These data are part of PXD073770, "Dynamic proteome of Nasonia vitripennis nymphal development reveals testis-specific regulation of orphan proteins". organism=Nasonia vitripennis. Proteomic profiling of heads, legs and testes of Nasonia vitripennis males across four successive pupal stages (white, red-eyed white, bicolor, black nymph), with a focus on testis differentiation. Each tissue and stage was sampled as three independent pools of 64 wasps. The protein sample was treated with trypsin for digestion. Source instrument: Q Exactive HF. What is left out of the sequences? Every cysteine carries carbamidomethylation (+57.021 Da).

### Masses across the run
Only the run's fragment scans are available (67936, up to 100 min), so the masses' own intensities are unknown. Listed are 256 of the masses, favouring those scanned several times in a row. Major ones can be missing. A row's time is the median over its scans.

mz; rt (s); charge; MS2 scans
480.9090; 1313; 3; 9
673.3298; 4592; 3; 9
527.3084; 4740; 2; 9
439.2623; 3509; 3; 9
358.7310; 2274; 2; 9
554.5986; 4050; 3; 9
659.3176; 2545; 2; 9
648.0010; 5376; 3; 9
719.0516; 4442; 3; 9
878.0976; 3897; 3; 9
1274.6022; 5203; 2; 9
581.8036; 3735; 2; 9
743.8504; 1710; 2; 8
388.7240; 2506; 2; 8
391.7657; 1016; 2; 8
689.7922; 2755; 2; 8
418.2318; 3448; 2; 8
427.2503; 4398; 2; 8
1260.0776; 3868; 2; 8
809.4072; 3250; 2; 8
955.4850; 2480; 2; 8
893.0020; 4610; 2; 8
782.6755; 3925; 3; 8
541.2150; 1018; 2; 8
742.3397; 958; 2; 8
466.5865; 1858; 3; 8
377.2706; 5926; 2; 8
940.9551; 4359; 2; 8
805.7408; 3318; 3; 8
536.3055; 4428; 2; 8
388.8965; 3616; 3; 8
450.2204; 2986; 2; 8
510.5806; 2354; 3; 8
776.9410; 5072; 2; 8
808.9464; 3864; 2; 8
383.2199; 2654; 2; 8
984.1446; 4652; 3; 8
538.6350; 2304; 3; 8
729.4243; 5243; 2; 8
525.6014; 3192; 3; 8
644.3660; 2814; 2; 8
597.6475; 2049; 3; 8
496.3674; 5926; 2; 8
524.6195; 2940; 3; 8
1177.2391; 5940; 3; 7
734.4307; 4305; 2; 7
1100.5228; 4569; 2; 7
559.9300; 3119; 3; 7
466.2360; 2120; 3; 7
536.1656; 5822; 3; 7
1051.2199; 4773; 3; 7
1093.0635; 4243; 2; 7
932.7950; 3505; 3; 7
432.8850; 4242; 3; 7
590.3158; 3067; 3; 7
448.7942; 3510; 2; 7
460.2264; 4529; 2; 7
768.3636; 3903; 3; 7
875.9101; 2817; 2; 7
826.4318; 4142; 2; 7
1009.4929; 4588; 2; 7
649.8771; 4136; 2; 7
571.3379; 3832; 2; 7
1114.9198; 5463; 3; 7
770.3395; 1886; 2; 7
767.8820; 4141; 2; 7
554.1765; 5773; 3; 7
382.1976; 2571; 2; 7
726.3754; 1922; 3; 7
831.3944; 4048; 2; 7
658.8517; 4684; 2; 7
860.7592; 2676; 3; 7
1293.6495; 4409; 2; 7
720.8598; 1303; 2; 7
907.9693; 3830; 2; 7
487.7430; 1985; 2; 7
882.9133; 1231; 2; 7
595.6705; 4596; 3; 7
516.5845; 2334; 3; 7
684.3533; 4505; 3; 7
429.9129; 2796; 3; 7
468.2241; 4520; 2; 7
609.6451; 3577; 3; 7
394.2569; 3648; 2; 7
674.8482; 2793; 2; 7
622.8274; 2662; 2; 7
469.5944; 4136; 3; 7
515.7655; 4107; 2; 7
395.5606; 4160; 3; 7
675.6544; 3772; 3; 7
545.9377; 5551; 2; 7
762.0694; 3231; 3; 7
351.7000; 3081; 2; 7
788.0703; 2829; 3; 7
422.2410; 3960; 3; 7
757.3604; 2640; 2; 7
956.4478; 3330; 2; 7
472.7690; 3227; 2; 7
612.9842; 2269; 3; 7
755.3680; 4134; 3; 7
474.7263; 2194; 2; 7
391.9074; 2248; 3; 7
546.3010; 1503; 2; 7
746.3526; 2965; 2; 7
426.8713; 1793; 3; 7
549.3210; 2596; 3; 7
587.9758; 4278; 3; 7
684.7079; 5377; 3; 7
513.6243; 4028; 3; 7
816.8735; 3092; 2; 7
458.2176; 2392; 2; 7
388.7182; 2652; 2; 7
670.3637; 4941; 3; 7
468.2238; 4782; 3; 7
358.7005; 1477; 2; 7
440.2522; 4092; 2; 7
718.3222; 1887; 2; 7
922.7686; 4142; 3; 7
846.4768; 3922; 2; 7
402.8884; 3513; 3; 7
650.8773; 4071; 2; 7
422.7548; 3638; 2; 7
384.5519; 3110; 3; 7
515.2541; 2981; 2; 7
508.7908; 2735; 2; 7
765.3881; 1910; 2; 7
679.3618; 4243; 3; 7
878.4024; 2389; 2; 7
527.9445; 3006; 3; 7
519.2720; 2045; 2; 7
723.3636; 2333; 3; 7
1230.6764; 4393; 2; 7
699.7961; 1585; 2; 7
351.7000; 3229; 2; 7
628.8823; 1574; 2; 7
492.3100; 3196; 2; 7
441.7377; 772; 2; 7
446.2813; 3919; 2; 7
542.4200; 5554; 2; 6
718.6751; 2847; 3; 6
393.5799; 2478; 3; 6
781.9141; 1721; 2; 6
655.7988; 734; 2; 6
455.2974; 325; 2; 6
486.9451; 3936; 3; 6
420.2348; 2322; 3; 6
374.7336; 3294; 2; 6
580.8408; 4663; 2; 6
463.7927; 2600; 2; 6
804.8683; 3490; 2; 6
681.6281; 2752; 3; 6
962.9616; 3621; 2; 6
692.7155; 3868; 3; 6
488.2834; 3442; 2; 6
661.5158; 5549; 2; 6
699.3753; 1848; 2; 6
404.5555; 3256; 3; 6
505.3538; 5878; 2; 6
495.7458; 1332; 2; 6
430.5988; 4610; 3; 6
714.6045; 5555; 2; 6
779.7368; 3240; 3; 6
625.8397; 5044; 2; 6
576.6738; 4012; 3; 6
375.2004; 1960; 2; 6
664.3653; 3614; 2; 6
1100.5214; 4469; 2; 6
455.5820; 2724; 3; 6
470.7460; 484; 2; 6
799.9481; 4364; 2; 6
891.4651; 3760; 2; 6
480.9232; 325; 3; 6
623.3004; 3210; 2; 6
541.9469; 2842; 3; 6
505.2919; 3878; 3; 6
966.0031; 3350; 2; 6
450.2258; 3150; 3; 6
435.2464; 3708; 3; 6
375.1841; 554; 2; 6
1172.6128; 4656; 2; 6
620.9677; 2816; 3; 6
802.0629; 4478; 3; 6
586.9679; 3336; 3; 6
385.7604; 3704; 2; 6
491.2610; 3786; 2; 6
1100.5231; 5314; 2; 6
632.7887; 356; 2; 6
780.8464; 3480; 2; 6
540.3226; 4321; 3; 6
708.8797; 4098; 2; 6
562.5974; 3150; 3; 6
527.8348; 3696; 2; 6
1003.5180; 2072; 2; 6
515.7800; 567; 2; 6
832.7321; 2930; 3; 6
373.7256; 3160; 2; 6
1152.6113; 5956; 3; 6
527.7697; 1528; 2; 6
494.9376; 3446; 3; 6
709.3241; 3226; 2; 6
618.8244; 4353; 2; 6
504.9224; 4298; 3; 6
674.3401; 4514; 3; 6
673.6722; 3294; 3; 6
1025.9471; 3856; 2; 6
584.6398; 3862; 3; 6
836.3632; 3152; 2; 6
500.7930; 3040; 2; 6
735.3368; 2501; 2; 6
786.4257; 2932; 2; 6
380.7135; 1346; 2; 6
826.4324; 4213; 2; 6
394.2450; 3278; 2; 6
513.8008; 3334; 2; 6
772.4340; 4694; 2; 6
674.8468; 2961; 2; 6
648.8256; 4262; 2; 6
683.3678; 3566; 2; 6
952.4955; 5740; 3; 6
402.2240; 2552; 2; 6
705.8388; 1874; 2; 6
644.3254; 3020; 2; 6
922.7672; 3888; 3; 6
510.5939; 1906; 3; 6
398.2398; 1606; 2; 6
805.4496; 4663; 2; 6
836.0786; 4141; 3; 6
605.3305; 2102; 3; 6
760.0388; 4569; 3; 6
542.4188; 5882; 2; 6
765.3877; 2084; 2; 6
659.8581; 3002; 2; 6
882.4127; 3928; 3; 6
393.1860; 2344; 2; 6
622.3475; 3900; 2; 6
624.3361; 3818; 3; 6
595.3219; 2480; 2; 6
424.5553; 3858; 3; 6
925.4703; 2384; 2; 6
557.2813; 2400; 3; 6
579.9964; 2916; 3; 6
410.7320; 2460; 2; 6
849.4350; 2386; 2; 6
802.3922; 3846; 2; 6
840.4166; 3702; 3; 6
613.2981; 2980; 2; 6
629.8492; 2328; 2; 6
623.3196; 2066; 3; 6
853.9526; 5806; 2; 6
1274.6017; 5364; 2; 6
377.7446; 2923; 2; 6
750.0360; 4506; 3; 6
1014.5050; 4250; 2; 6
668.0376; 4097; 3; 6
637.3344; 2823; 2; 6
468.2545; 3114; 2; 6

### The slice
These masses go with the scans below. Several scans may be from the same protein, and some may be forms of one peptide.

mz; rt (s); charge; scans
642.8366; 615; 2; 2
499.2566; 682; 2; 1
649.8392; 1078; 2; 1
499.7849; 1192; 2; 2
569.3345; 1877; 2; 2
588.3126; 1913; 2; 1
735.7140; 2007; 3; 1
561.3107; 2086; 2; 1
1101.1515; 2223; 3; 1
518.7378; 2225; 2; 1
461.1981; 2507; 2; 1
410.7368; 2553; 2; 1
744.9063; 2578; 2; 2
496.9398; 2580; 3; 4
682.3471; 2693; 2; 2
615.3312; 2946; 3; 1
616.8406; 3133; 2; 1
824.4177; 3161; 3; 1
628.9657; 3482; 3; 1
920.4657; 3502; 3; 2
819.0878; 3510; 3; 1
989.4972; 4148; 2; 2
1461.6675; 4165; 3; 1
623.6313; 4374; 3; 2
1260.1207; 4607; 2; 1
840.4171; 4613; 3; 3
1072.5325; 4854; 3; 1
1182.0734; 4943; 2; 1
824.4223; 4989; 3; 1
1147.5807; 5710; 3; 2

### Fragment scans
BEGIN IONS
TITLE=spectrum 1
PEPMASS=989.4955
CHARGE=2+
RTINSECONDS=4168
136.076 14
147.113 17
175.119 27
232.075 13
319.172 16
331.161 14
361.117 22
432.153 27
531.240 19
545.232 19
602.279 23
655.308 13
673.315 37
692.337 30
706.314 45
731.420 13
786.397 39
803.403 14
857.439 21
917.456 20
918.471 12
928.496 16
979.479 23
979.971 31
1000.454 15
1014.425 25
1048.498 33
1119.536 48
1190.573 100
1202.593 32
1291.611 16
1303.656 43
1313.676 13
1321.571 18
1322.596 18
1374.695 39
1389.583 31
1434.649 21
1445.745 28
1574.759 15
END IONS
Top candidate: KSDAEAAIAAMNGQWLGSR selected as M+2
Confidence: 99%
Protein: RRM domain-containing protein (A0A7M7T9T2)
Assignments:
- y1, 175.119
- y3, 319.172
- b3, 331.161
- b5, 531.240
- b6, 602.279
- b7-H2O, 655.308
- b7, 673.315
- b8, 786.397
- b9, 857.439
- y8, 917.456
- precursor-H2O^2, 979.479
- precursor-NH3^2, 979.971
- y9, 1048.498
- y10, 1119.536
- y11, 1190.573
- y12, 1303.656
- y13, 1374.695
- y15, 1574.759

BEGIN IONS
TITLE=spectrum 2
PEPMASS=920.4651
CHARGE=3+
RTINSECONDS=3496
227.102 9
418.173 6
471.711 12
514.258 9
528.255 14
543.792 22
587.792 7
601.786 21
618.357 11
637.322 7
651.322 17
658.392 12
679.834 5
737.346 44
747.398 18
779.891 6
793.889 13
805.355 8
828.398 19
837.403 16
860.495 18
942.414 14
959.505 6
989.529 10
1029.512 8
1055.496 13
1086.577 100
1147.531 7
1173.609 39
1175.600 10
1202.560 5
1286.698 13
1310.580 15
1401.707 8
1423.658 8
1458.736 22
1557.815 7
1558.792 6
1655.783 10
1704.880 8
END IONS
Top candidate: LDTSNHHHIFVGDLSPEIETQTLR
Confidence: 99%
Protein: RRM domain-containing protein (A0A7M7T9T2)
Assignments:
- PE internal, 227.102
- b8^2, 471.711
- b9^2, 528.255
- y9^2, 543.792
- b10^2, 601.786
- y5, 618.357
- b11^2, 651.322
- b12^2, 679.834
- b13^2, 737.346
- y6, 747.398
- b14^2, 793.889
- b7, 805.355
- b15-H2O^2, 828.398
- b15^2, 837.403
- b8, 942.414
- y8, 989.529
- b9, 1055.496
- y9, 1086.577
- y10, 1173.609
- b10, 1202.560
- y11, 1286.698
- y12, 1401.707
- y13, 1458.736
- y14, 1557.815
- b15-H2O, 1655.783
- y15, 1704.880

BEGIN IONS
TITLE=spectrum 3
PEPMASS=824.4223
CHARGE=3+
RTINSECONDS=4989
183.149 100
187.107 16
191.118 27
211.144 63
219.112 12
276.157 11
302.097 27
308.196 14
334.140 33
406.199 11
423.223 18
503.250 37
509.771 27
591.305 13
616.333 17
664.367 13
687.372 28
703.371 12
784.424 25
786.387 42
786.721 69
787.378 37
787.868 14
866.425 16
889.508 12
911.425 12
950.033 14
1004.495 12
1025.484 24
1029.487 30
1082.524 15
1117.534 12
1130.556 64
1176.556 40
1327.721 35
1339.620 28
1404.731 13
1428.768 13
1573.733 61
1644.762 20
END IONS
Top candidate: none found
Several fragments fit a peptide of similar m/z: LPPLYEIAPHYFYNSELFEK, 3+, precursor 824.08. Ions: b2 211.144, y2 276.157, b3 308.196, y3 423.223, y7 866.425, y8 1029.487, y9 1176.556, y10 1339.620, y12 1573.733, y13 1644.762

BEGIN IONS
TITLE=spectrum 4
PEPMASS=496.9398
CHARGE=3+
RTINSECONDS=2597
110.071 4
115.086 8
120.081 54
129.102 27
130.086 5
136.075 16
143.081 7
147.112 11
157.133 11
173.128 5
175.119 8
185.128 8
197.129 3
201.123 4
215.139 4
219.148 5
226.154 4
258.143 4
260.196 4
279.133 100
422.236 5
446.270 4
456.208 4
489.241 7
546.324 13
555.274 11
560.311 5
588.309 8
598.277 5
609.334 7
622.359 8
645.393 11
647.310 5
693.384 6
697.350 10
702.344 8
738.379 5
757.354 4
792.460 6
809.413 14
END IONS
Top candidate: AAPKDDVFVNATIK
Confidence: 99%
Protein: MICOS complex subunit MIC60 (100123668, A0A7M7LUE4)
Assignments:
- a2, 115.086
- F immonium, 120.081
- y1-H2O, 129.102
- y1-NH3, 130.086
- b2, 143.081
- y1, 147.112
- y2, 260.196
- y8^2, 446.270
- PKDD internal, 456.208
- y5, 546.324
- PKDDV internal, 555.274
- b6, 598.277
- y6, 645.393
- b7, 697.350
- PKDDVF internal, 702.344
- y7, 792.460

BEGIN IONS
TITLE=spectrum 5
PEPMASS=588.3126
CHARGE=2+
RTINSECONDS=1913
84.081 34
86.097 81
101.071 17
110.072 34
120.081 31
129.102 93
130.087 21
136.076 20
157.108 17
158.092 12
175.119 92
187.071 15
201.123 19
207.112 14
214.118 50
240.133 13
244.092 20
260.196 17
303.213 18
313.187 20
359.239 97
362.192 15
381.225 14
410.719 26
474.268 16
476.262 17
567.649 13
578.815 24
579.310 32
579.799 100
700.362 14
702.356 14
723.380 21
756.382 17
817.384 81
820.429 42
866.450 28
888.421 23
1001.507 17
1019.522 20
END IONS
Top candidate: RGVYPEDALR
Confidence: 99%
Protein: MICOS complex subunit MIC60 (100123668, A0A7M7LUE4)
Assignments:
- L/I immonium, 86.097
- Y immonium, 136.076
- y1-H2O, 157.108
- y1-NH3, 158.092
- y1, 175.119
- DA internal, 187.071
- y3, 359.239
- y4, 474.268
- b4, 476.262
- precursor-H2O^2, 579.310
- precursor-NH3^2, 579.799
- y6, 700.362
- b6, 702.356
- b7, 817.384
- b8, 888.421
- b9, 1001.507
- y9, 1019.522

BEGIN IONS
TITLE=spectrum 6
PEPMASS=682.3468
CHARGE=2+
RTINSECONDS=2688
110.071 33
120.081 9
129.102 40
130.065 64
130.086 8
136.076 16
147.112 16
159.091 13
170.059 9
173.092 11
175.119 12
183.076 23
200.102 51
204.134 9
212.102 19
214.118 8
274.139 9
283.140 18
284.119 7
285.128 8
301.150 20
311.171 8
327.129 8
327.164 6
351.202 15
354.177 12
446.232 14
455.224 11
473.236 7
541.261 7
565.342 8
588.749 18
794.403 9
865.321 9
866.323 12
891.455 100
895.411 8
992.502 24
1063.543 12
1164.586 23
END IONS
Top candidate: AQTATPGGDTIFGK
Confidence: 99%
Protein: HIT domain-containing protein (A0A7M7LRI9)
Assignments:
- F immonium, 120.081
- y1-H2O, 129.102
- y1-NH3, 130.086
- y1, 147.112
- TA internal, 173.092
- b2-NH3, 183.076
- b2, 200.102
- y2, 204.134
- PGG internal, 212.102
- TAT internal, 274.139
- b3-H2O, 283.140
- b3, 301.150
- PGGD internal, 327.129
- ATPG internal, 327.164
- y3, 351.202
- b4-H2O, 354.177
- y9^2, 446.232
- b5-H2O, 455.224
- b5, 473.236
- PGGDTI internal, 541.261
- y8, 794.403
- y9, 891.455
- y10, 992.502
- y11, 1063.543
- y12, 1164.586

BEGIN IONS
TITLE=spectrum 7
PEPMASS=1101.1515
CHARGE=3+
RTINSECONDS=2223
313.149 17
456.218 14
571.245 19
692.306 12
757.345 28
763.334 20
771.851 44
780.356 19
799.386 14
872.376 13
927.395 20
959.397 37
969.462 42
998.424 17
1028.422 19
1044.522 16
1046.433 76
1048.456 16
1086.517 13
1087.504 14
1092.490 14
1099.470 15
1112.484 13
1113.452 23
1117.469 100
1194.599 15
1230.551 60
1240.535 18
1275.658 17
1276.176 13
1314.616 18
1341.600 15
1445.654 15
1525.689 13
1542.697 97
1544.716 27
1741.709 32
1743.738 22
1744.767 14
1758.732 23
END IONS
Top candidate: not identified

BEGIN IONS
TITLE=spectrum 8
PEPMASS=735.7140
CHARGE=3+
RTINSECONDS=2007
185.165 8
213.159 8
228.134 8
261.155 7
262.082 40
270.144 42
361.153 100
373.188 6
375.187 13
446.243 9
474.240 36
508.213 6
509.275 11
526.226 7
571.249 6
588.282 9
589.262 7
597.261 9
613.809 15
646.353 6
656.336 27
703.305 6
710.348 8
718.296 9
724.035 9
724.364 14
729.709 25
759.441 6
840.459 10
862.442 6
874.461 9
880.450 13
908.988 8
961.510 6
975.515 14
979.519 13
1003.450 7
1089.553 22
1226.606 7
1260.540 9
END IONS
Top candidate: ESATHAIVAVHNTDINGQTVK
Confidence: 99%
Protein: a variant or close relative of RRM domain-containing protein (A0A7M7T9T2)
Assignments:
- b5-H2O, 508.213
- b5, 526.226
- b6, 597.261
- y11^2, 613.809
- y6, 646.353
- b7, 710.348
- precursor-H2O^3, 729.709
- y7, 759.441
- y16^2, 840.459
- b9-H2O, 862.442
- y8, 874.461
- b9, 880.450
- y17^2, 908.988
- b10-H2O, 961.510
- y9, 975.515
- b10, 979.519
- y10, 1089.553
- y11, 1226.606

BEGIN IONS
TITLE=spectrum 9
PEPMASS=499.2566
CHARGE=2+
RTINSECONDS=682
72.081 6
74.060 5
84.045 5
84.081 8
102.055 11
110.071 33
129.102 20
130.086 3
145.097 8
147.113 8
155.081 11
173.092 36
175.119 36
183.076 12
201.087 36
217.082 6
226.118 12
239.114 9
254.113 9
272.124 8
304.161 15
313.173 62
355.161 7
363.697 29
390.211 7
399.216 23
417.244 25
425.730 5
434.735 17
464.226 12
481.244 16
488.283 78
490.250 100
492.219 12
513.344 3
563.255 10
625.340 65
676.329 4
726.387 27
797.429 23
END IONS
Top candidate: EAATHAIER
Confidence: 99%
Protein: RRM domain-containing protein (A0A7M7T9T2)
Assignments:
- T immonium, 74.060
- E-H2O immonium, 84.045
- a1, 102.055
- H immonium, 110.071
- a2, 173.092
- y1, 175.119
- b2-H2O, 183.076
- b2, 201.087
- TH internal, 239.114
- b3-H2O, 254.113
- b3, 272.124
- y2, 304.161
- y5^2, 313.173
- b4-H2O, 355.161
- y6^2, 363.697
- y7-H2O^2, 390.211
- y7^2, 399.216
- y3, 417.244
- y8-H2O^2, 425.730
- y8^2, 434.735
- y4, 488.283
- precursor-H2O^2, 490.250
- b5-H2O, 492.219
- b6-H2O, 563.255
- y5, 625.340
- y6, 726.387
- y7, 797.429

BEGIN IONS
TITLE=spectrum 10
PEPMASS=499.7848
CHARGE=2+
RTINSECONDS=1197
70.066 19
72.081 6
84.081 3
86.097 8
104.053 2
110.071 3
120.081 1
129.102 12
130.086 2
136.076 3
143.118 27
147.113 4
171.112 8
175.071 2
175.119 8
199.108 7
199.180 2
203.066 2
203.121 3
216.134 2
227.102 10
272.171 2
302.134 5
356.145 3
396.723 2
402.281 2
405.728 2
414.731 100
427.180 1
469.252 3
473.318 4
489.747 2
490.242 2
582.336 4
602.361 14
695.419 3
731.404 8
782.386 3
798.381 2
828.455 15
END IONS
Top candidate: GIPEEAVKR
Confidence: 99%
Protein: MICOS complex subunit MIC60 (100123668, A0A7M7LUE4)
Assignments:
- P immonium, 70.066
- V immonium, 72.081
- K-NH3 immonium, 84.081
- L/I immonium, 86.097
- a2, 143.118
- b2, 171.112
- y1, 175.119
- PE-CO internal, 199.108
- PE internal, 227.102
- PEE internal, 356.145
- y3, 402.281
- y7-H2O^2, 405.728
- y7^2, 414.731
- PEEA internal, 427.180
- y4, 473.318
- y5, 602.361
- y6, 731.404
- y7, 828.455

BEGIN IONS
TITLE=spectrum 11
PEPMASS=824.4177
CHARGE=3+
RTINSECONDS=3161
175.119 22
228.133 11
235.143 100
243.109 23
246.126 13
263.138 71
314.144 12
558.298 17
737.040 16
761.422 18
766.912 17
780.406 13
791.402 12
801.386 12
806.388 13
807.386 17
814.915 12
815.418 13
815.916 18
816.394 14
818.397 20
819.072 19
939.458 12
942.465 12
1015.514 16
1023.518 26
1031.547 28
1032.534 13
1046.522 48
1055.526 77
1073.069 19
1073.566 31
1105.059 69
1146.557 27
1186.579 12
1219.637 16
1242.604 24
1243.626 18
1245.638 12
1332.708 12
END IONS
Top candidate: VYVGGLNESIKKEDLQM(+15.99)QFEK
Confidence: 90%
Protein: RRM domain-containing protein (A0A7M7Q5Y7)
Assignments:
- LN internal, 228.133
- a2, 235.143
- b2, 263.138
- y19^3, 737.040
- y7, 939.458
- b10-NH3, 1015.514
- b10, 1032.534
- y18-H2O^2, 1046.522
- y18^2, 1055.526
- y19^2, 1105.059

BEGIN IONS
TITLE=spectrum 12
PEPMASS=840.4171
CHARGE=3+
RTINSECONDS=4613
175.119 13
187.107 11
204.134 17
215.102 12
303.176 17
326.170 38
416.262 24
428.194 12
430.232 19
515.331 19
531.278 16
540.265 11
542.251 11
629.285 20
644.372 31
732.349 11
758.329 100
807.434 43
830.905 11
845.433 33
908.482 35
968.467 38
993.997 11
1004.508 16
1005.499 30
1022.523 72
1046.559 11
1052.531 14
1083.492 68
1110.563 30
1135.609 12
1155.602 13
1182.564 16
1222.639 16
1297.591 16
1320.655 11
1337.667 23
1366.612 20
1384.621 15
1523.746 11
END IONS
Top candidate: RELDDEPIDVDSLNTYEVLQR
Confidence: 99%
Protein: MICOS complex subunit MIC60 (100123668, A0A7M7LUE4)
Assignments:
- y1, 175.119
- DV-CO internal, 187.107
- DV internal, 215.102
- y2, 303.176
- PID internal, 326.170
- y3, 416.262
- b7^2, 428.194
- y4, 515.331
- PIDVD internal, 540.265
- b9^2, 542.251
- b5, 629.285
- y5, 644.372
- b6, 758.329
- y6, 807.434
- y7, 908.482
- b8, 968.467
- y8-H2O, 1004.508
- y8-NH3, 1005.499
- y8, 1022.523
- b9, 1083.492
- y9, 1135.609
- b10, 1182.564
- y10, 1222.639
- b11, 1297.591
- y11, 1337.667
- b12-H2O, 1366.612
- b12, 1384.621

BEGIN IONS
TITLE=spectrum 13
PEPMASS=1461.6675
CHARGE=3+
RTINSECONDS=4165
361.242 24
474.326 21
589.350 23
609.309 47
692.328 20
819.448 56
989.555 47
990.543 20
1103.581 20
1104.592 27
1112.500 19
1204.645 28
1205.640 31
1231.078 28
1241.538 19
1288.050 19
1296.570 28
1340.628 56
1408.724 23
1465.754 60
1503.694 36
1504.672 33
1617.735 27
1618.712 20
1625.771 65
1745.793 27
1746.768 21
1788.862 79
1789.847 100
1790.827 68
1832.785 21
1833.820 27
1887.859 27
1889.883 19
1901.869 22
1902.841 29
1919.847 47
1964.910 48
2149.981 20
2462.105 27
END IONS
Top candidate: HAANSKPNYEEVYNQSSPTNCTVYCGGFTNGITEDLITK selected as M+3
Confidence: 95%
Protein: RRM domain-containing protein (A0A7M7T9T2)
Assignments:
- y3, 361.242
- y4, 474.326
- y5, 589.350
- b6, 609.309
- y7, 819.448
- y9, 989.555
- y10, 1103.581
- y10 M+1, 1104.592
- b10, 1112.500
- y11, 1204.645
- y11 M+1, 1205.640
- y22^2, 1231.078
- b11, 1241.538
- b23-NH3^2, 1288.050
- b23^2, 1296.570
- b12, 1340.628
- y13, 1408.724
- y14, 1465.754
- b13, 1503.694
- b14, 1617.735
- y15, 1625.771
- b15, 1745.793
- y16, 1788.862
- b16, 1832.785
- b17-H2O, 1901.869
- b17-NH3, 1902.841
- b17, 1919.847

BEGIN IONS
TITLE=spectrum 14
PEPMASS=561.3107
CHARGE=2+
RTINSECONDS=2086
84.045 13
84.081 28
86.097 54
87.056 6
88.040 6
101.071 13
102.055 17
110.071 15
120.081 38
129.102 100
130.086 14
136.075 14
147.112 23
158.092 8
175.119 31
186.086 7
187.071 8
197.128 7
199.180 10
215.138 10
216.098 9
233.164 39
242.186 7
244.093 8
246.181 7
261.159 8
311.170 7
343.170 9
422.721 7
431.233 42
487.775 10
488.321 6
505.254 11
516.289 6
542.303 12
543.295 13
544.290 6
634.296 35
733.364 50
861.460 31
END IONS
Top candidate: FLKVEQMAR
Confidence: 99%
Protein: MICOS complex subunit MIC60 (100123668, A0A7M7LUE4)
Assignments:
- E-H2O immonium, 84.045
- K-NH3 immonium, 84.081
- L/I immonium, 86.097
- Q immonium, 101.071
- E immonium, 102.055
- F immonium, 120.081
- y1-NH3, 158.092
- y1, 175.119
- a2, 233.164
- LK internal, 242.186
- b2, 261.159
- y7-NH3^2, 422.721
- y7^2, 431.233
- y8^2, 487.775
- b4, 488.321
- y4, 505.254
- y5, 634.296
- y6, 733.364
- y7, 861.460

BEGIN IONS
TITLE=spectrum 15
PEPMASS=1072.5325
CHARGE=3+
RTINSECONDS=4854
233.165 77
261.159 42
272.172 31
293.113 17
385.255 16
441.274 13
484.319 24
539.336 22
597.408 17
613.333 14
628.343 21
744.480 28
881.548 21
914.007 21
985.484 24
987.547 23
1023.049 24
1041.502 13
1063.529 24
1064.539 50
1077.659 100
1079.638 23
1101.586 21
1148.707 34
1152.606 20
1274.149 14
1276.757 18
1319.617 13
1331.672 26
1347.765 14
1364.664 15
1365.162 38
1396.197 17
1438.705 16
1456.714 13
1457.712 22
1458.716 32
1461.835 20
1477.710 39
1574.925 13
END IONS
Top candidate: FIYEDDQCVAFHDINAQAPVHFLVIPR selected as M+1
Confidence: 99%
Protein: HIT domain-containing protein (A0A7M7LRI9)
Assignments:
- a2, 233.165
- b2, 261.159
- y2, 272.172
- YE internal, 293.113
- y3, 385.255
- y7^2, 441.274
- y4, 484.319
- y9^2, 539.336
- y5, 597.408
- y6, 744.480
- y7, 881.548
- y16^2, 914.007
- y25^3, 985.484
- y17^2, 987.547
- y18^2, 1023.049
- y9, 1077.659
- y10, 1148.707
- y20^2, 1152.606
- y22^2, 1274.149
- y11, 1276.757
- y23^2, 1331.672
- y12, 1347.765
- y24^2, 1396.197
- y13, 1461.835
- y25^2, 1477.710
- y14, 1574.925

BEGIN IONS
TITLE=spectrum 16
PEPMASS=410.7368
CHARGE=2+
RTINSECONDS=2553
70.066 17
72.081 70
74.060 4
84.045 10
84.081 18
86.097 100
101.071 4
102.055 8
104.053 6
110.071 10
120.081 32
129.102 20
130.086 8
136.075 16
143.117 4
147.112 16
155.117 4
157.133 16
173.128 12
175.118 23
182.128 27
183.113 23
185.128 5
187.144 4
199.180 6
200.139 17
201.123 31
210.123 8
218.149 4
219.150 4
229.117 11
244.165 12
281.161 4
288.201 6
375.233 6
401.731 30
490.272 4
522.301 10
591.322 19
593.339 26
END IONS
Top candidate: NLATVFR
Confidence: 50%
Alternative assignments: QVAISFR (5%)
More than one peptide fits the precursor and some of the fragments.
Assignments (first sequence):
- V immonium, 72.081
- T immonium, 74.060
- L/I immonium, 86.097
- F immonium, 120.081
- LA-CO internal, 157.133
- TV-CO internal, 173.128
- y1, 175.118
- TV-H2O internal, 183.113
- LA internal, 185.128
- a2, 200.139
- TV internal, 201.123
- b2-H2O, 210.123
- b3-H2O, 281.161
- precursor-H2O^2, 401.731
- y4, 522.301
- y5, 593.339

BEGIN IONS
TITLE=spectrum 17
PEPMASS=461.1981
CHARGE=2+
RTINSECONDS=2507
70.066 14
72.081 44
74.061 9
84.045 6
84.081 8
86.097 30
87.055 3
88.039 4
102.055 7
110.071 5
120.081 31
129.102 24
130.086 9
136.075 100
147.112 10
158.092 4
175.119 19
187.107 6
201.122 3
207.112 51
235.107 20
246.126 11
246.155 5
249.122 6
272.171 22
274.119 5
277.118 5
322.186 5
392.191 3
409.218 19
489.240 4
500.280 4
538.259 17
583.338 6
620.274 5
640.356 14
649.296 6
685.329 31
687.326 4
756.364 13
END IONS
Top candidate: DWMNEAR
Confidence: 75%
Protein: MICOS complex subunit MIC60 (100123668, A0A7M7LUE4), if the peptide is right
Assignments:
- E-H2O immonium, 84.045
- N immonium, 87.055
- a1, 88.039
- E immonium, 102.055
- y1-NH3, 158.092
- y1, 175.119
- y2, 246.155
- a2, 274.119
- y4, 489.240
- y5, 620.274

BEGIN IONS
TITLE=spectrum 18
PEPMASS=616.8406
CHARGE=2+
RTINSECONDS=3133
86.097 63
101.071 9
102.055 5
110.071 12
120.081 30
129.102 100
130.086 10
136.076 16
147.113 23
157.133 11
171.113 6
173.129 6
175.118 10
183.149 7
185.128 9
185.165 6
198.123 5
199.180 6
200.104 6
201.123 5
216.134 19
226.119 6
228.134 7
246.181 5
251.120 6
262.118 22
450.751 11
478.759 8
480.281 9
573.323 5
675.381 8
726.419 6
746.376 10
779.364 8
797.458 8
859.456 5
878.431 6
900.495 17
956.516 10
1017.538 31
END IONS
Top candidate: SKGYAFVSFVK
Confidence: 90%
Protein: RRM domain-containing protein (A0A7M7T9T2)
Assignments:
- F immonium, 120.081
- y1-H2O, 129.102
- y1-NH3, 130.086
- Y immonium, 136.076
- y1, 147.113
- b2-H2O, 198.123
- b2, 216.134
- y2, 246.181
- y4, 480.281
- y10^2, 573.323
- y6, 726.419
- y7, 797.458
- y9, 1017.538

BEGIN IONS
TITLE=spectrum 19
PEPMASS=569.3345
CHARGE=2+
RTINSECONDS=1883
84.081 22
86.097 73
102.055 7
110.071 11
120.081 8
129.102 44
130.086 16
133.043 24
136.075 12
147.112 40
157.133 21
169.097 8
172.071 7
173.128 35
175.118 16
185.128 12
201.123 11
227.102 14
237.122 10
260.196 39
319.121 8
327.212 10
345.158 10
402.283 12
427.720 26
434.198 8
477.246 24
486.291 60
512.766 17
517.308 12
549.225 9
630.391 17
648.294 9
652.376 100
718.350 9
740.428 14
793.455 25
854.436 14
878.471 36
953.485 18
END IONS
Top candidate: AVRPLDPEIK
Confidence: 90%
Protein: MICOS complex subunit MIC60 (100123668, A0A7M7LUE4)
Assignments:
- K-NH3 immonium, 84.081
- L/I immonium, 86.097
- E immonium, 102.055
- y1-H2O, 129.102
- y1-NH3, 130.086
- y1, 147.112
- PE internal, 227.102
- y2, 260.196
- b3, 327.212
- y4, 486.291
- b6, 652.376
- b8, 878.471
Probable second peptide in the scan: LACYIDKVR, 2+, precursor 569.31. Ions: y1 175.118, b2 185.128, b3 345.158, y3 402.283, y4 517.308, y5 630.391, y6 793.455, y7 953.485

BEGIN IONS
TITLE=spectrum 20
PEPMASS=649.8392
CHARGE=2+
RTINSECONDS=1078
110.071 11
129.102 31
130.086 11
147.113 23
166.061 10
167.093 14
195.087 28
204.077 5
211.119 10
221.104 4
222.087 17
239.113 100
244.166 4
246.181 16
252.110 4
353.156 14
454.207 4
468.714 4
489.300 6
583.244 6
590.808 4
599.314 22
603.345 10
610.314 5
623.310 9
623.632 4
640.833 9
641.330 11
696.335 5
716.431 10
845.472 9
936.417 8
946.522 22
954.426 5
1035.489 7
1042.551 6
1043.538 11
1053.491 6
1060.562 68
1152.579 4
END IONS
Top candidate: THNTEINGSVVK
Confidence: 99%
Protein: RRM domain-containing protein (A0A7M7T9T2)
Assignments:
- H immonium, 110.071
- y1-H2O, 129.102
- y1-NH3, 130.086
- y1, 147.113
- a2, 211.119
- b2-H2O, 221.104
- b2, 239.113
- y2, 246.181
- HN internal, 252.110
- b3, 353.156
- b4, 454.207
- b9-H2O^2, 468.714
- y5, 489.300
- b5, 583.244
- y11-NH3^2, 590.808
- y11^2, 599.314
- y6, 603.345
- precursor-H2O^2, 640.833
- precursor-NH3^2, 641.330
- b6, 696.335
- y7, 716.431
- y8, 845.472
- b9-H2O, 936.417
- y9, 946.522
- b9, 954.426
- b10-H2O, 1035.489
- y10-H2O, 1042.551
- y10-NH3, 1043.538
- b10, 1053.491
- y10, 1060.562

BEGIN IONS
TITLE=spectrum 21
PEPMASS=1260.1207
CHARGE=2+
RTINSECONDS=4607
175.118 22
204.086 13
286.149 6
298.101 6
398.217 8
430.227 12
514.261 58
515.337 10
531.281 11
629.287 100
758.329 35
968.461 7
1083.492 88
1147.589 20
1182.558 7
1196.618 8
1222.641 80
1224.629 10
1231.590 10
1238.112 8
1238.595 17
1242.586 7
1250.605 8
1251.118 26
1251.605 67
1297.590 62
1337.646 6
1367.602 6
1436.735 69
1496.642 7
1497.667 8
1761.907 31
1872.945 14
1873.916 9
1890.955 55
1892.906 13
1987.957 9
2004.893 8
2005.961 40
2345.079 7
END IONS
Same neutral mass as scan 12, at another charge and at about the same time. Recurring here: scan 12's b5, b6, b8, b9, b10, b11, y1 and y10.
Top candidate: RELDDEPIDVDSLNTYEVLQR
Confidence: 99%
Protein: MICOS complex subunit MIC60 (100123668, A0A7M7LUE4)
Assignments:
- y1, 175.118
- b2, 286.149
- b4, 514.261
- b5, 629.287
- b6, 758.329
- b8, 968.461
- b9, 1083.492
- b10, 1182.558
- y10, 1222.641
- precursor-H2O^2, 1251.118
- precursor-NH3^2, 1251.605
- b11, 1297.590
- b12-NH3, 1367.602
- y12, 1436.735
- y15, 1761.907
- y16-H2O, 1872.945
- y16-NH3, 1873.916
- y16, 1890.955
- y17-H2O, 1987.957
- b17, 2004.893
- y17, 2005.961
- b20, 2345.079

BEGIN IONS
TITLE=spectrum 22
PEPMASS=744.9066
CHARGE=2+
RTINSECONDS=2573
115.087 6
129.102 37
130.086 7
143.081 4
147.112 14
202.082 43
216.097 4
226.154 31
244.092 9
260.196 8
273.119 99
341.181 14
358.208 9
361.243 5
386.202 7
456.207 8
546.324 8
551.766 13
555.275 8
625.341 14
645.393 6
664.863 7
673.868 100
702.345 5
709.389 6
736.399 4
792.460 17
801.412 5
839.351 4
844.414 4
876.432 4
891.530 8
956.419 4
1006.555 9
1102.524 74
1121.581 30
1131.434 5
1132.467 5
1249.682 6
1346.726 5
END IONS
Same neutral mass as scan 4, in a different charge state and at about the same time. Recurring here: scan 4's b2, y1, y2, y5, y6 and y7.
Top candidate: AAPKDDVFVNATIK
Confidence: 99%
Protein: MICOS complex subunit MIC60 (100123668, A0A7M7LUE4)
Assignments:
- a2, 115.087
- y1-H2O, 129.102
- y1-NH3, 130.086
- b2, 143.081
- y1, 147.112
- PK internal, 226.154
- y2, 260.196
- PKD internal, 341.181
- y3, 361.243
- PKDD internal, 456.207
- y5, 546.324
- PKDDV internal, 555.275
- y11^2, 625.341
- y6, 645.393
- y12-H2O^2, 664.863
- y12^2, 673.868
- PKDDVF internal, 702.345
- y13^2, 709.389
- precursor-NH3^2, 736.399
- y7, 792.460
- b8, 844.414
- y8, 891.530
- y9, 1006.555
- y10, 1121.581
- y11, 1249.682
- y12, 1346.726
Probable second peptide in the scan: SNAIPEDEEGSLVK, 2+, precursor 744.36. Ions: b2 202.082, b3 273.119, b4 386.202, y8 876.432, y10 1102.524

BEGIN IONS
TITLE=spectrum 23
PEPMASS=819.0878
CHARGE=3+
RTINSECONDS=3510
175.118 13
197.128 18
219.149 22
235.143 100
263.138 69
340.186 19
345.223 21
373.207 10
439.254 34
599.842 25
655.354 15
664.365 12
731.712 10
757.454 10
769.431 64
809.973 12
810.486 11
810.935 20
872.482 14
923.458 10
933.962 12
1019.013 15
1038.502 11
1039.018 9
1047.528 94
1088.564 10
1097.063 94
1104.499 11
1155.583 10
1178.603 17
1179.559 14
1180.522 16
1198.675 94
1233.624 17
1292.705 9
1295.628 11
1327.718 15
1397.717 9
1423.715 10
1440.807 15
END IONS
Against scan 11, this peptide measures about 15.99 Da lighter. Recurring here: that scan's b2. Shifted by that mass, divided by the ion's charge: that scan's y7 to 923.458, y18^2 to 1047.528, y19^2 to 1097.063, y19^3 to 731.712.
Top candidate: VYVGGLNESIKKEDLQMQFEK
Confidence: 90%
Protein: RRM domain-containing protein (A0A7M7Q5Y7)
Assignments:
- a2, 235.143
- b2, 263.138
- y19^3, 731.712
- y7, 923.458
- y15^2, 933.962
- y17^2, 1019.013
- y8, 1038.502
- y18-NH3^2, 1039.018
- y18^2, 1047.528
- y19-NH3^2, 1088.564
- y19^2, 1097.063
- y20^2, 1178.603
- y10, 1295.628
- y11, 1423.715
Probable second peptide in the scan: VPIEPTKDALLDVAR, 2+, precursor 818.97. Ions: y1 175.118, b2 197.128, y3 345.223, b4 439.254, y7 757.454, y8 872.482, y11 1198.675, b12 1292.705, y12 1327.718, y13 1440.807

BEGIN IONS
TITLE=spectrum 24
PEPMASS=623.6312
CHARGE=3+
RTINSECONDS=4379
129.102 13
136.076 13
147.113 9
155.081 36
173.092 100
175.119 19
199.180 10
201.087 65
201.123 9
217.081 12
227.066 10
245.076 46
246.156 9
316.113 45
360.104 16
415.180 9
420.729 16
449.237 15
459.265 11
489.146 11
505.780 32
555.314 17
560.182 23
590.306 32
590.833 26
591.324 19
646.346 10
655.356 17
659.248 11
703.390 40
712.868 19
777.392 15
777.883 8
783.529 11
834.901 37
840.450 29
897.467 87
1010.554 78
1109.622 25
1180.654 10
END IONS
Top candidate: AEDEDEAVLGHLMNVAR
Confidence: 99%
Protein: HIT domain-containing protein (A0A7M7LRI9)
Assignments:
- a2, 173.092
- y1, 175.119
- b2, 201.087
- ED-CO internal, 217.081
- ED-H2O internal, 227.066
- ED internal, 245.076
- y2, 246.156
- b3, 316.113
- DED internal, 360.104
- DEAV internal, 415.180
- y7^2, 420.729
- y8^2, 449.237
- y4, 459.265
- EDED internal, 489.146
- y9^2, 505.780
- y10^2, 555.314
- b5, 560.182
- y5, 590.306
- y11^2, 590.833
- y12-H2O^2, 646.346
- y12^2, 655.356
- y6, 703.390
- y13^2, 712.868
- y14^2, 777.392
- y15^2, 834.901
- y7, 840.450
- y8, 897.467
- y9, 1010.554
- y10, 1109.622
- y11, 1180.654

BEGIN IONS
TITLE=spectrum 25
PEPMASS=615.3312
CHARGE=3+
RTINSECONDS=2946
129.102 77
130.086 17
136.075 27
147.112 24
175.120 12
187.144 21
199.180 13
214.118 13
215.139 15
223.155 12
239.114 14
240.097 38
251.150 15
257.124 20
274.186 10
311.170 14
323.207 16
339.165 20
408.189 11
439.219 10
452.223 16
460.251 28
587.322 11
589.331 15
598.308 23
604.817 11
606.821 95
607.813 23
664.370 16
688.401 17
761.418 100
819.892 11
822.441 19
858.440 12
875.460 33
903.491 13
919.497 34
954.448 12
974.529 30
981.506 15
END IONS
Top candidate: no peptide assigned

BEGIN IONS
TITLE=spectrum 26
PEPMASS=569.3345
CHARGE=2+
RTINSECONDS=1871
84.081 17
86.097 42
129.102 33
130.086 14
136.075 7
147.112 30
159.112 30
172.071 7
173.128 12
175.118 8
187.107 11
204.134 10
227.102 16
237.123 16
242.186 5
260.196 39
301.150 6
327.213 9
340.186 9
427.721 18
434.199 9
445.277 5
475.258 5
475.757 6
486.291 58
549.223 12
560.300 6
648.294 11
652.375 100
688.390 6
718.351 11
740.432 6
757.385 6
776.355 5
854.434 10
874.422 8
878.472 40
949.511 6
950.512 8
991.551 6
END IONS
The same precursor as scan 19 and at about the same time. Recurring here: that scan's b3, b6, b8, y1, y2 and y4.
Top candidate: AVRPLDPEIK
Confidence: 90%
Protein: MICOS complex subunit MIC60 (100123668, A0A7M7LUE4)
Assignments:
- K-NH3 immonium, 84.081
- L/I immonium, 86.097
- y1-H2O, 129.102
- y1-NH3, 130.086
- y1, 147.112
- PE internal, 227.102
- y2-H2O, 242.186
- y2, 260.196
- b3, 327.213
- PEI internal, 340.186
- y4, 486.291
- b6, 652.375
- b8, 878.472
- b9, 991.551

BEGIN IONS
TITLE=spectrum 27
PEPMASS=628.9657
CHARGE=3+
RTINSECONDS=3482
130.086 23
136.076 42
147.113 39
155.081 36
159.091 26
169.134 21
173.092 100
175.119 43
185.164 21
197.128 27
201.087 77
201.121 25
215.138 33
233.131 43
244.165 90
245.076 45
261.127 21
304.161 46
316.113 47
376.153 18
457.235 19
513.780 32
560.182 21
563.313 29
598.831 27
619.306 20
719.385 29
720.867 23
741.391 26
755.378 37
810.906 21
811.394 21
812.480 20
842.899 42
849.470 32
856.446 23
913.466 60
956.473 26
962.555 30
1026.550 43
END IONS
Compared with scan 24, the neutral mass is about 16.00 Da heavier. Recurring here: scan 24's b2, b3, b5 and y1. Shifted by that mass, divided by the ion's charge: that scan's y6 to 719.385, y7 to 856.446, y8 to 913.466, y8^2 to 457.235, y9 to 1026.550.
Top candidate: AEDEDEAVLGHLM(+15.99)NVAR
Confidence: 99%
Protein: HIT domain-containing protein (A0A7M7LRI9)
Assignments:
- a2, 173.092
- y1, 175.119
- b2, 201.087
- LM(+15.99)-CO internal, 233.131
- ED internal, 245.076
- LM(+15.99) internal, 261.127
- b3, 316.113
- y8^2, 457.235
- y9^2, 513.780
- b5, 560.182
- y10^2, 563.313
- y11^2, 598.831
- y6, 719.385
- y13^2, 720.867
- y15-CH4SO^2, 810.906
- y15^2, 842.899
- y8-CH4SO, 849.470
- y7, 856.446
- y8, 913.466
- y9-CH4SO, 962.555
- y9, 1026.550

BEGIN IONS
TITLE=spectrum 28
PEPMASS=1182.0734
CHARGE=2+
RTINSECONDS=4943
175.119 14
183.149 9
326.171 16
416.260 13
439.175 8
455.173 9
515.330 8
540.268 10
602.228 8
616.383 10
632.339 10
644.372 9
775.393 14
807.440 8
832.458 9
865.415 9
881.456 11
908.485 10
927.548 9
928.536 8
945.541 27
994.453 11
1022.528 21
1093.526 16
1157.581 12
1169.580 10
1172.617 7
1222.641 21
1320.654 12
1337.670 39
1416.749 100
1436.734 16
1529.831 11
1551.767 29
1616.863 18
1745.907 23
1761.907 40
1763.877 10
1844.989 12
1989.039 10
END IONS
Against scan 21, the neutral mass is about 156.09 Da lighter. Recurring here: scan 21's y1, y10, y12 and y15. Shifted by that mass: scan 21's b6 to 602.228 (b5 here).
Top candidate: ELDDEPIDVDSLNTYEVLQR
Confidence: 90%
Protein: MICOS complex subunit MIC60 (100123668, A0A7M7LUE4)
Assignments:
- y1, 175.119
- PID internal, 326.171
- y3, 416.260
- b4-H2O, 455.173
- y4, 515.330
- PIDVD internal, 540.268
- b5, 602.228
- y5, 644.372
- y6, 807.440
- y15^2, 881.456
- y7, 908.485
- y8, 1022.528
- y10, 1222.641
- y11-NH3, 1320.654
- y11, 1337.670
- y12, 1436.734
- y13, 1551.767
- y15, 1761.907

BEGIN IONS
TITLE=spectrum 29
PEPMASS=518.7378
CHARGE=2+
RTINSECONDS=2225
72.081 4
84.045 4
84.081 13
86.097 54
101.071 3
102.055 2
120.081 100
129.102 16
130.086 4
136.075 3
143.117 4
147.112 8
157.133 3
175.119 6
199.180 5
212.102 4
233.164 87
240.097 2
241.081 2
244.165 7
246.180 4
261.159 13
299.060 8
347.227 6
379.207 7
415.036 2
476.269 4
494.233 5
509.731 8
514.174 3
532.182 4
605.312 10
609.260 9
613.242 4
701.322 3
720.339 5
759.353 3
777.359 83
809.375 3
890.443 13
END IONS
Top candidate: QEGLDDGFR
Confidence: 99%
Protein: HIT domain-containing protein (A0A7M7LRI9)
Assignments:
- E-H2O immonium, 84.045
- L/I immonium, 86.097
- a1, 101.071
- E immonium, 102.055
- F immonium, 120.081
- y1, 175.119
- b2-H2O, 240.097
- b2-NH3, 241.081
- y3, 379.207
- y4, 494.233
- precursor-H2O^2, 509.731
- y5, 609.260
Probable second peptide in the scan: FLGDEETVK, 2+, precursor 519.26. Ions: y1 147.112, y2 246.180, b2 261.159, y3 347.227, y4 476.269, y5 605.312, y6 720.339, y7 777.359, y8 890.443

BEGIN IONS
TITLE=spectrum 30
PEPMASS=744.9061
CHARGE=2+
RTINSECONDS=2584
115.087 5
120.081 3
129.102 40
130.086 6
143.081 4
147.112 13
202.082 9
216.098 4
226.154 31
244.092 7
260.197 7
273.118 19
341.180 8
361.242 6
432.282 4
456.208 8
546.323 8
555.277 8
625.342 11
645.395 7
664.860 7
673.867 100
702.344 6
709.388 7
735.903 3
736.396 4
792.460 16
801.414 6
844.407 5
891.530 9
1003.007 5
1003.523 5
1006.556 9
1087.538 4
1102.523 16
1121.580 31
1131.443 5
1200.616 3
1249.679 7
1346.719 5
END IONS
The same neutral mass as scan 4, at another charge and at about the same time. Recurring here: that scan's b2, y1, y2, y5, y6 and y7.
Top candidate: AAPKDDVFVNATIK
Confidence: 99%
Protein: MICOS complex subunit MIC60 (100123668, A0A7M7LUE4)
Assignments:
- a2, 115.087
- F immonium, 120.081
- y1-H2O, 129.102
- y1-NH3, 130.086
- b2, 143.081
- y1, 147.112
- PK internal, 226.154
- y2, 260.197
- PKD internal, 341.180
- y3, 361.242
- y4, 432.282
- PKDD internal, 456.208
- y5, 546.323
- PKDDV internal, 555.277
- y11^2, 625.342
- y6, 645.395
- y12-H2O^2, 664.860
- y12^2, 673.867
- PKDDVF internal, 702.344
- y13^2, 709.388
- precursor-H2O^2, 735.903
- precursor-NH3^2, 736.396
- y7, 792.460
- y8, 891.530
- y9, 1006.556
- y10, 1121.580
- y11, 1249.679
- y12, 1346.719

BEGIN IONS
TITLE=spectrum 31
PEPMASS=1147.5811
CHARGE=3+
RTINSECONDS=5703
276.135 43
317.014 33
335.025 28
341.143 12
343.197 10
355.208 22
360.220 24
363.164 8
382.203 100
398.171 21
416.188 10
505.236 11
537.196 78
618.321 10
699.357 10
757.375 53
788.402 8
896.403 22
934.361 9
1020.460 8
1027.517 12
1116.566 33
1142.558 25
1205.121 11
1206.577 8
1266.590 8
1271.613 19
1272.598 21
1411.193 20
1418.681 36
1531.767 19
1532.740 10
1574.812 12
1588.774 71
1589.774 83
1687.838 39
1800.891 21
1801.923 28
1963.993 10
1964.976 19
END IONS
Top candidate: none found
Several fragments fit a peptide of similar m/z: FQSAAIGALQEASEAYLVGLFEDTNLCAIHAK, 3+, precursor 1146.57. Ions: b2 276.135, y3 355.208, b3 363.164, b6 618.321, y6 699.357, b11 1116.566, y10 1142.558, y11 1271.613, y12 1418.681, y13 1531.767, y14 1588.774, y15 1687.838, y17 1963.993

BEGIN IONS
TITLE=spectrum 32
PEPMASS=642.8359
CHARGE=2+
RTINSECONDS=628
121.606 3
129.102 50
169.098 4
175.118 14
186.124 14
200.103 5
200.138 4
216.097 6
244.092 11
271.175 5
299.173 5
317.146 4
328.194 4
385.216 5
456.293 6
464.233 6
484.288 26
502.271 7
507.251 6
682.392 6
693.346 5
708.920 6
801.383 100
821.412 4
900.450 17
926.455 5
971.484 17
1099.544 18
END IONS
Top candidate: GKGAAVPSDQQAR
Confidence: 99%
Protein: LisH domain-containing protein (A0A7M7PV72)
Assignments:
- b2-NH3, 169.098
- y1, 175.118
- b2, 186.124
- QA internal, 200.103
- DQ-CO internal, 216.097
- DQ internal, 244.092
- GAAV internal, 299.173
- KGAA internal, 328.194
- b5, 385.216
- a6, 456.293
- b6, 484.288
- y4, 502.271
- y7, 801.383
- y8, 900.450
- y9, 971.484
- y11, 1099.544

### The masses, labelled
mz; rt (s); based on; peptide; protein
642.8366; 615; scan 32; GKGAAVPSDQQAR; LisH domain-containing protein (A0A7M7PV72)
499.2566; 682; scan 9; EAATHAIER; RRM domain-containing protein (A0A7M7T9T2)
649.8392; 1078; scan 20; THNTEINGSVVK; RRM domain-containing protein (A0A7M7T9T2)
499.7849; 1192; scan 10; GIPEEAVKR; MICOS complex subunit MIC60 (A0A7M7LUE4)
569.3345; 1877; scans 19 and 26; AVRPLDPEIK; MICOS complex subunit MIC60 (A0A7M7LUE4)
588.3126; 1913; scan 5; RGVYPEDALR; MICOS complex subunit MIC60 (A0A7M7LUE4)
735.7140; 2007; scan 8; ESATHAIVAVHNTDINGQTVK; a variant or close relative of RRM domain-containing protein (A0A7M7T9T2)
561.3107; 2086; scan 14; FLKVEQMAR; MICOS complex subunit MIC60 (A0A7M7LUE4)
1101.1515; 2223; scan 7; unlabelled; -
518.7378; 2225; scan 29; QEGLDDGFR; HIT domain-containing protein (A0A7M7LRI9)
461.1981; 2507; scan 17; DWMNEAR (uncertain); MICOS complex subunit MIC60 (A0A7M7LUE4), if the peptide is right
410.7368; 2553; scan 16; NLATVFR (uncertain); -
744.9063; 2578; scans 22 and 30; AAPKDDVFVNATIK; MICOS complex subunit MIC60 (A0A7M7LUE4)
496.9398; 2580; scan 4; AAPKDDVFVNATIK; MICOS complex subunit MIC60 (A0A7M7LUE4)
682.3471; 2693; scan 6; AQTATPGGDTIFGK; HIT domain-containing protein (A0A7M7LRI9)
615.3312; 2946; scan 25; unlabelled; -
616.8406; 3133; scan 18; SKGYAFVSFVK; RRM domain-containing protein (A0A7M7T9T2)
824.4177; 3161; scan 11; VYVGGLNESIKKEDLQM(+15.99)QFEK; RRM domain-containing protein (A0A7M7Q5Y7)
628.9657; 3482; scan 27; AEDEDEAVLGHLM(+15.99)NVAR; HIT domain-containing protein (A0A7M7LRI9)
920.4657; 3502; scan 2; LDTSNHHHIFVGDLSPEIETQTLR; RRM domain-containing protein (A0A7M7T9T2)
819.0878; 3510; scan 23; VYVGGLNESIKKEDLQMQFEK; RRM domain-containing protein (A0A7M7Q5Y7)
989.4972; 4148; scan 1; KSDAEAAIAAMNGQWLGSR selected as M+2; RRM domain-containing protein (A0A7M7T9T2)
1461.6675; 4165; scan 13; HAANSKPNYEEVYNQSSPTNCTVYCGGFTNGITEDLITK selected as M+3; RRM domain-containing protein (A0A7M7T9T2)
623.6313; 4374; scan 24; AEDEDEAVLGHLMNVAR; HIT domain-containing protein (A0A7M7LRI9)
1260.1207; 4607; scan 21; RELDDEPIDVDSLNTYEVLQR; MICOS complex subunit MIC60 (A0A7M7LUE4)
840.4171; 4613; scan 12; RELDDEPIDVDSLNTYEVLQR; MICOS complex subunit MIC60 (A0A7M7LUE4)
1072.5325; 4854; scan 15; FIYEDDQCVAFHDINAQAPVHFLVIPR selected as M+1; HIT domain-containing protein (A0A7M7LRI9)
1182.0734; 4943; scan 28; ELDDEPIDVDSLNTYEVLQR; MICOS complex subunit MIC60 (A0A7M7LUE4)
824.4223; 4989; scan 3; unlabelled; -
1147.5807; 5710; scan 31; unlabelled; -

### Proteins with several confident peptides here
- Scans 1, 2, 8, 9, 13, 18 and 20: 7 peptides of RRM domain-containing protein (A0A7M7T9T2) or of its close relatives.
- Scans 4, 5, 10, 12, 14, 19, 21, 22, 26, 28 and 30: 7 peptides of MICOS complex subunit MIC60 (100123668, A0A7M7LUE4). These scans cover residues 573-582, 587-618, 621-629 and 664-684 of its 755 residues. Scan 17 may belong here too.
- Scans 6, 15, 24, 27 and 29: 4 peptides of HIT domain-containing protein (A0A7M7LRI9). These scans cover residues 39-52, 62-88, 97-113 and 118-126 of its 157 residues.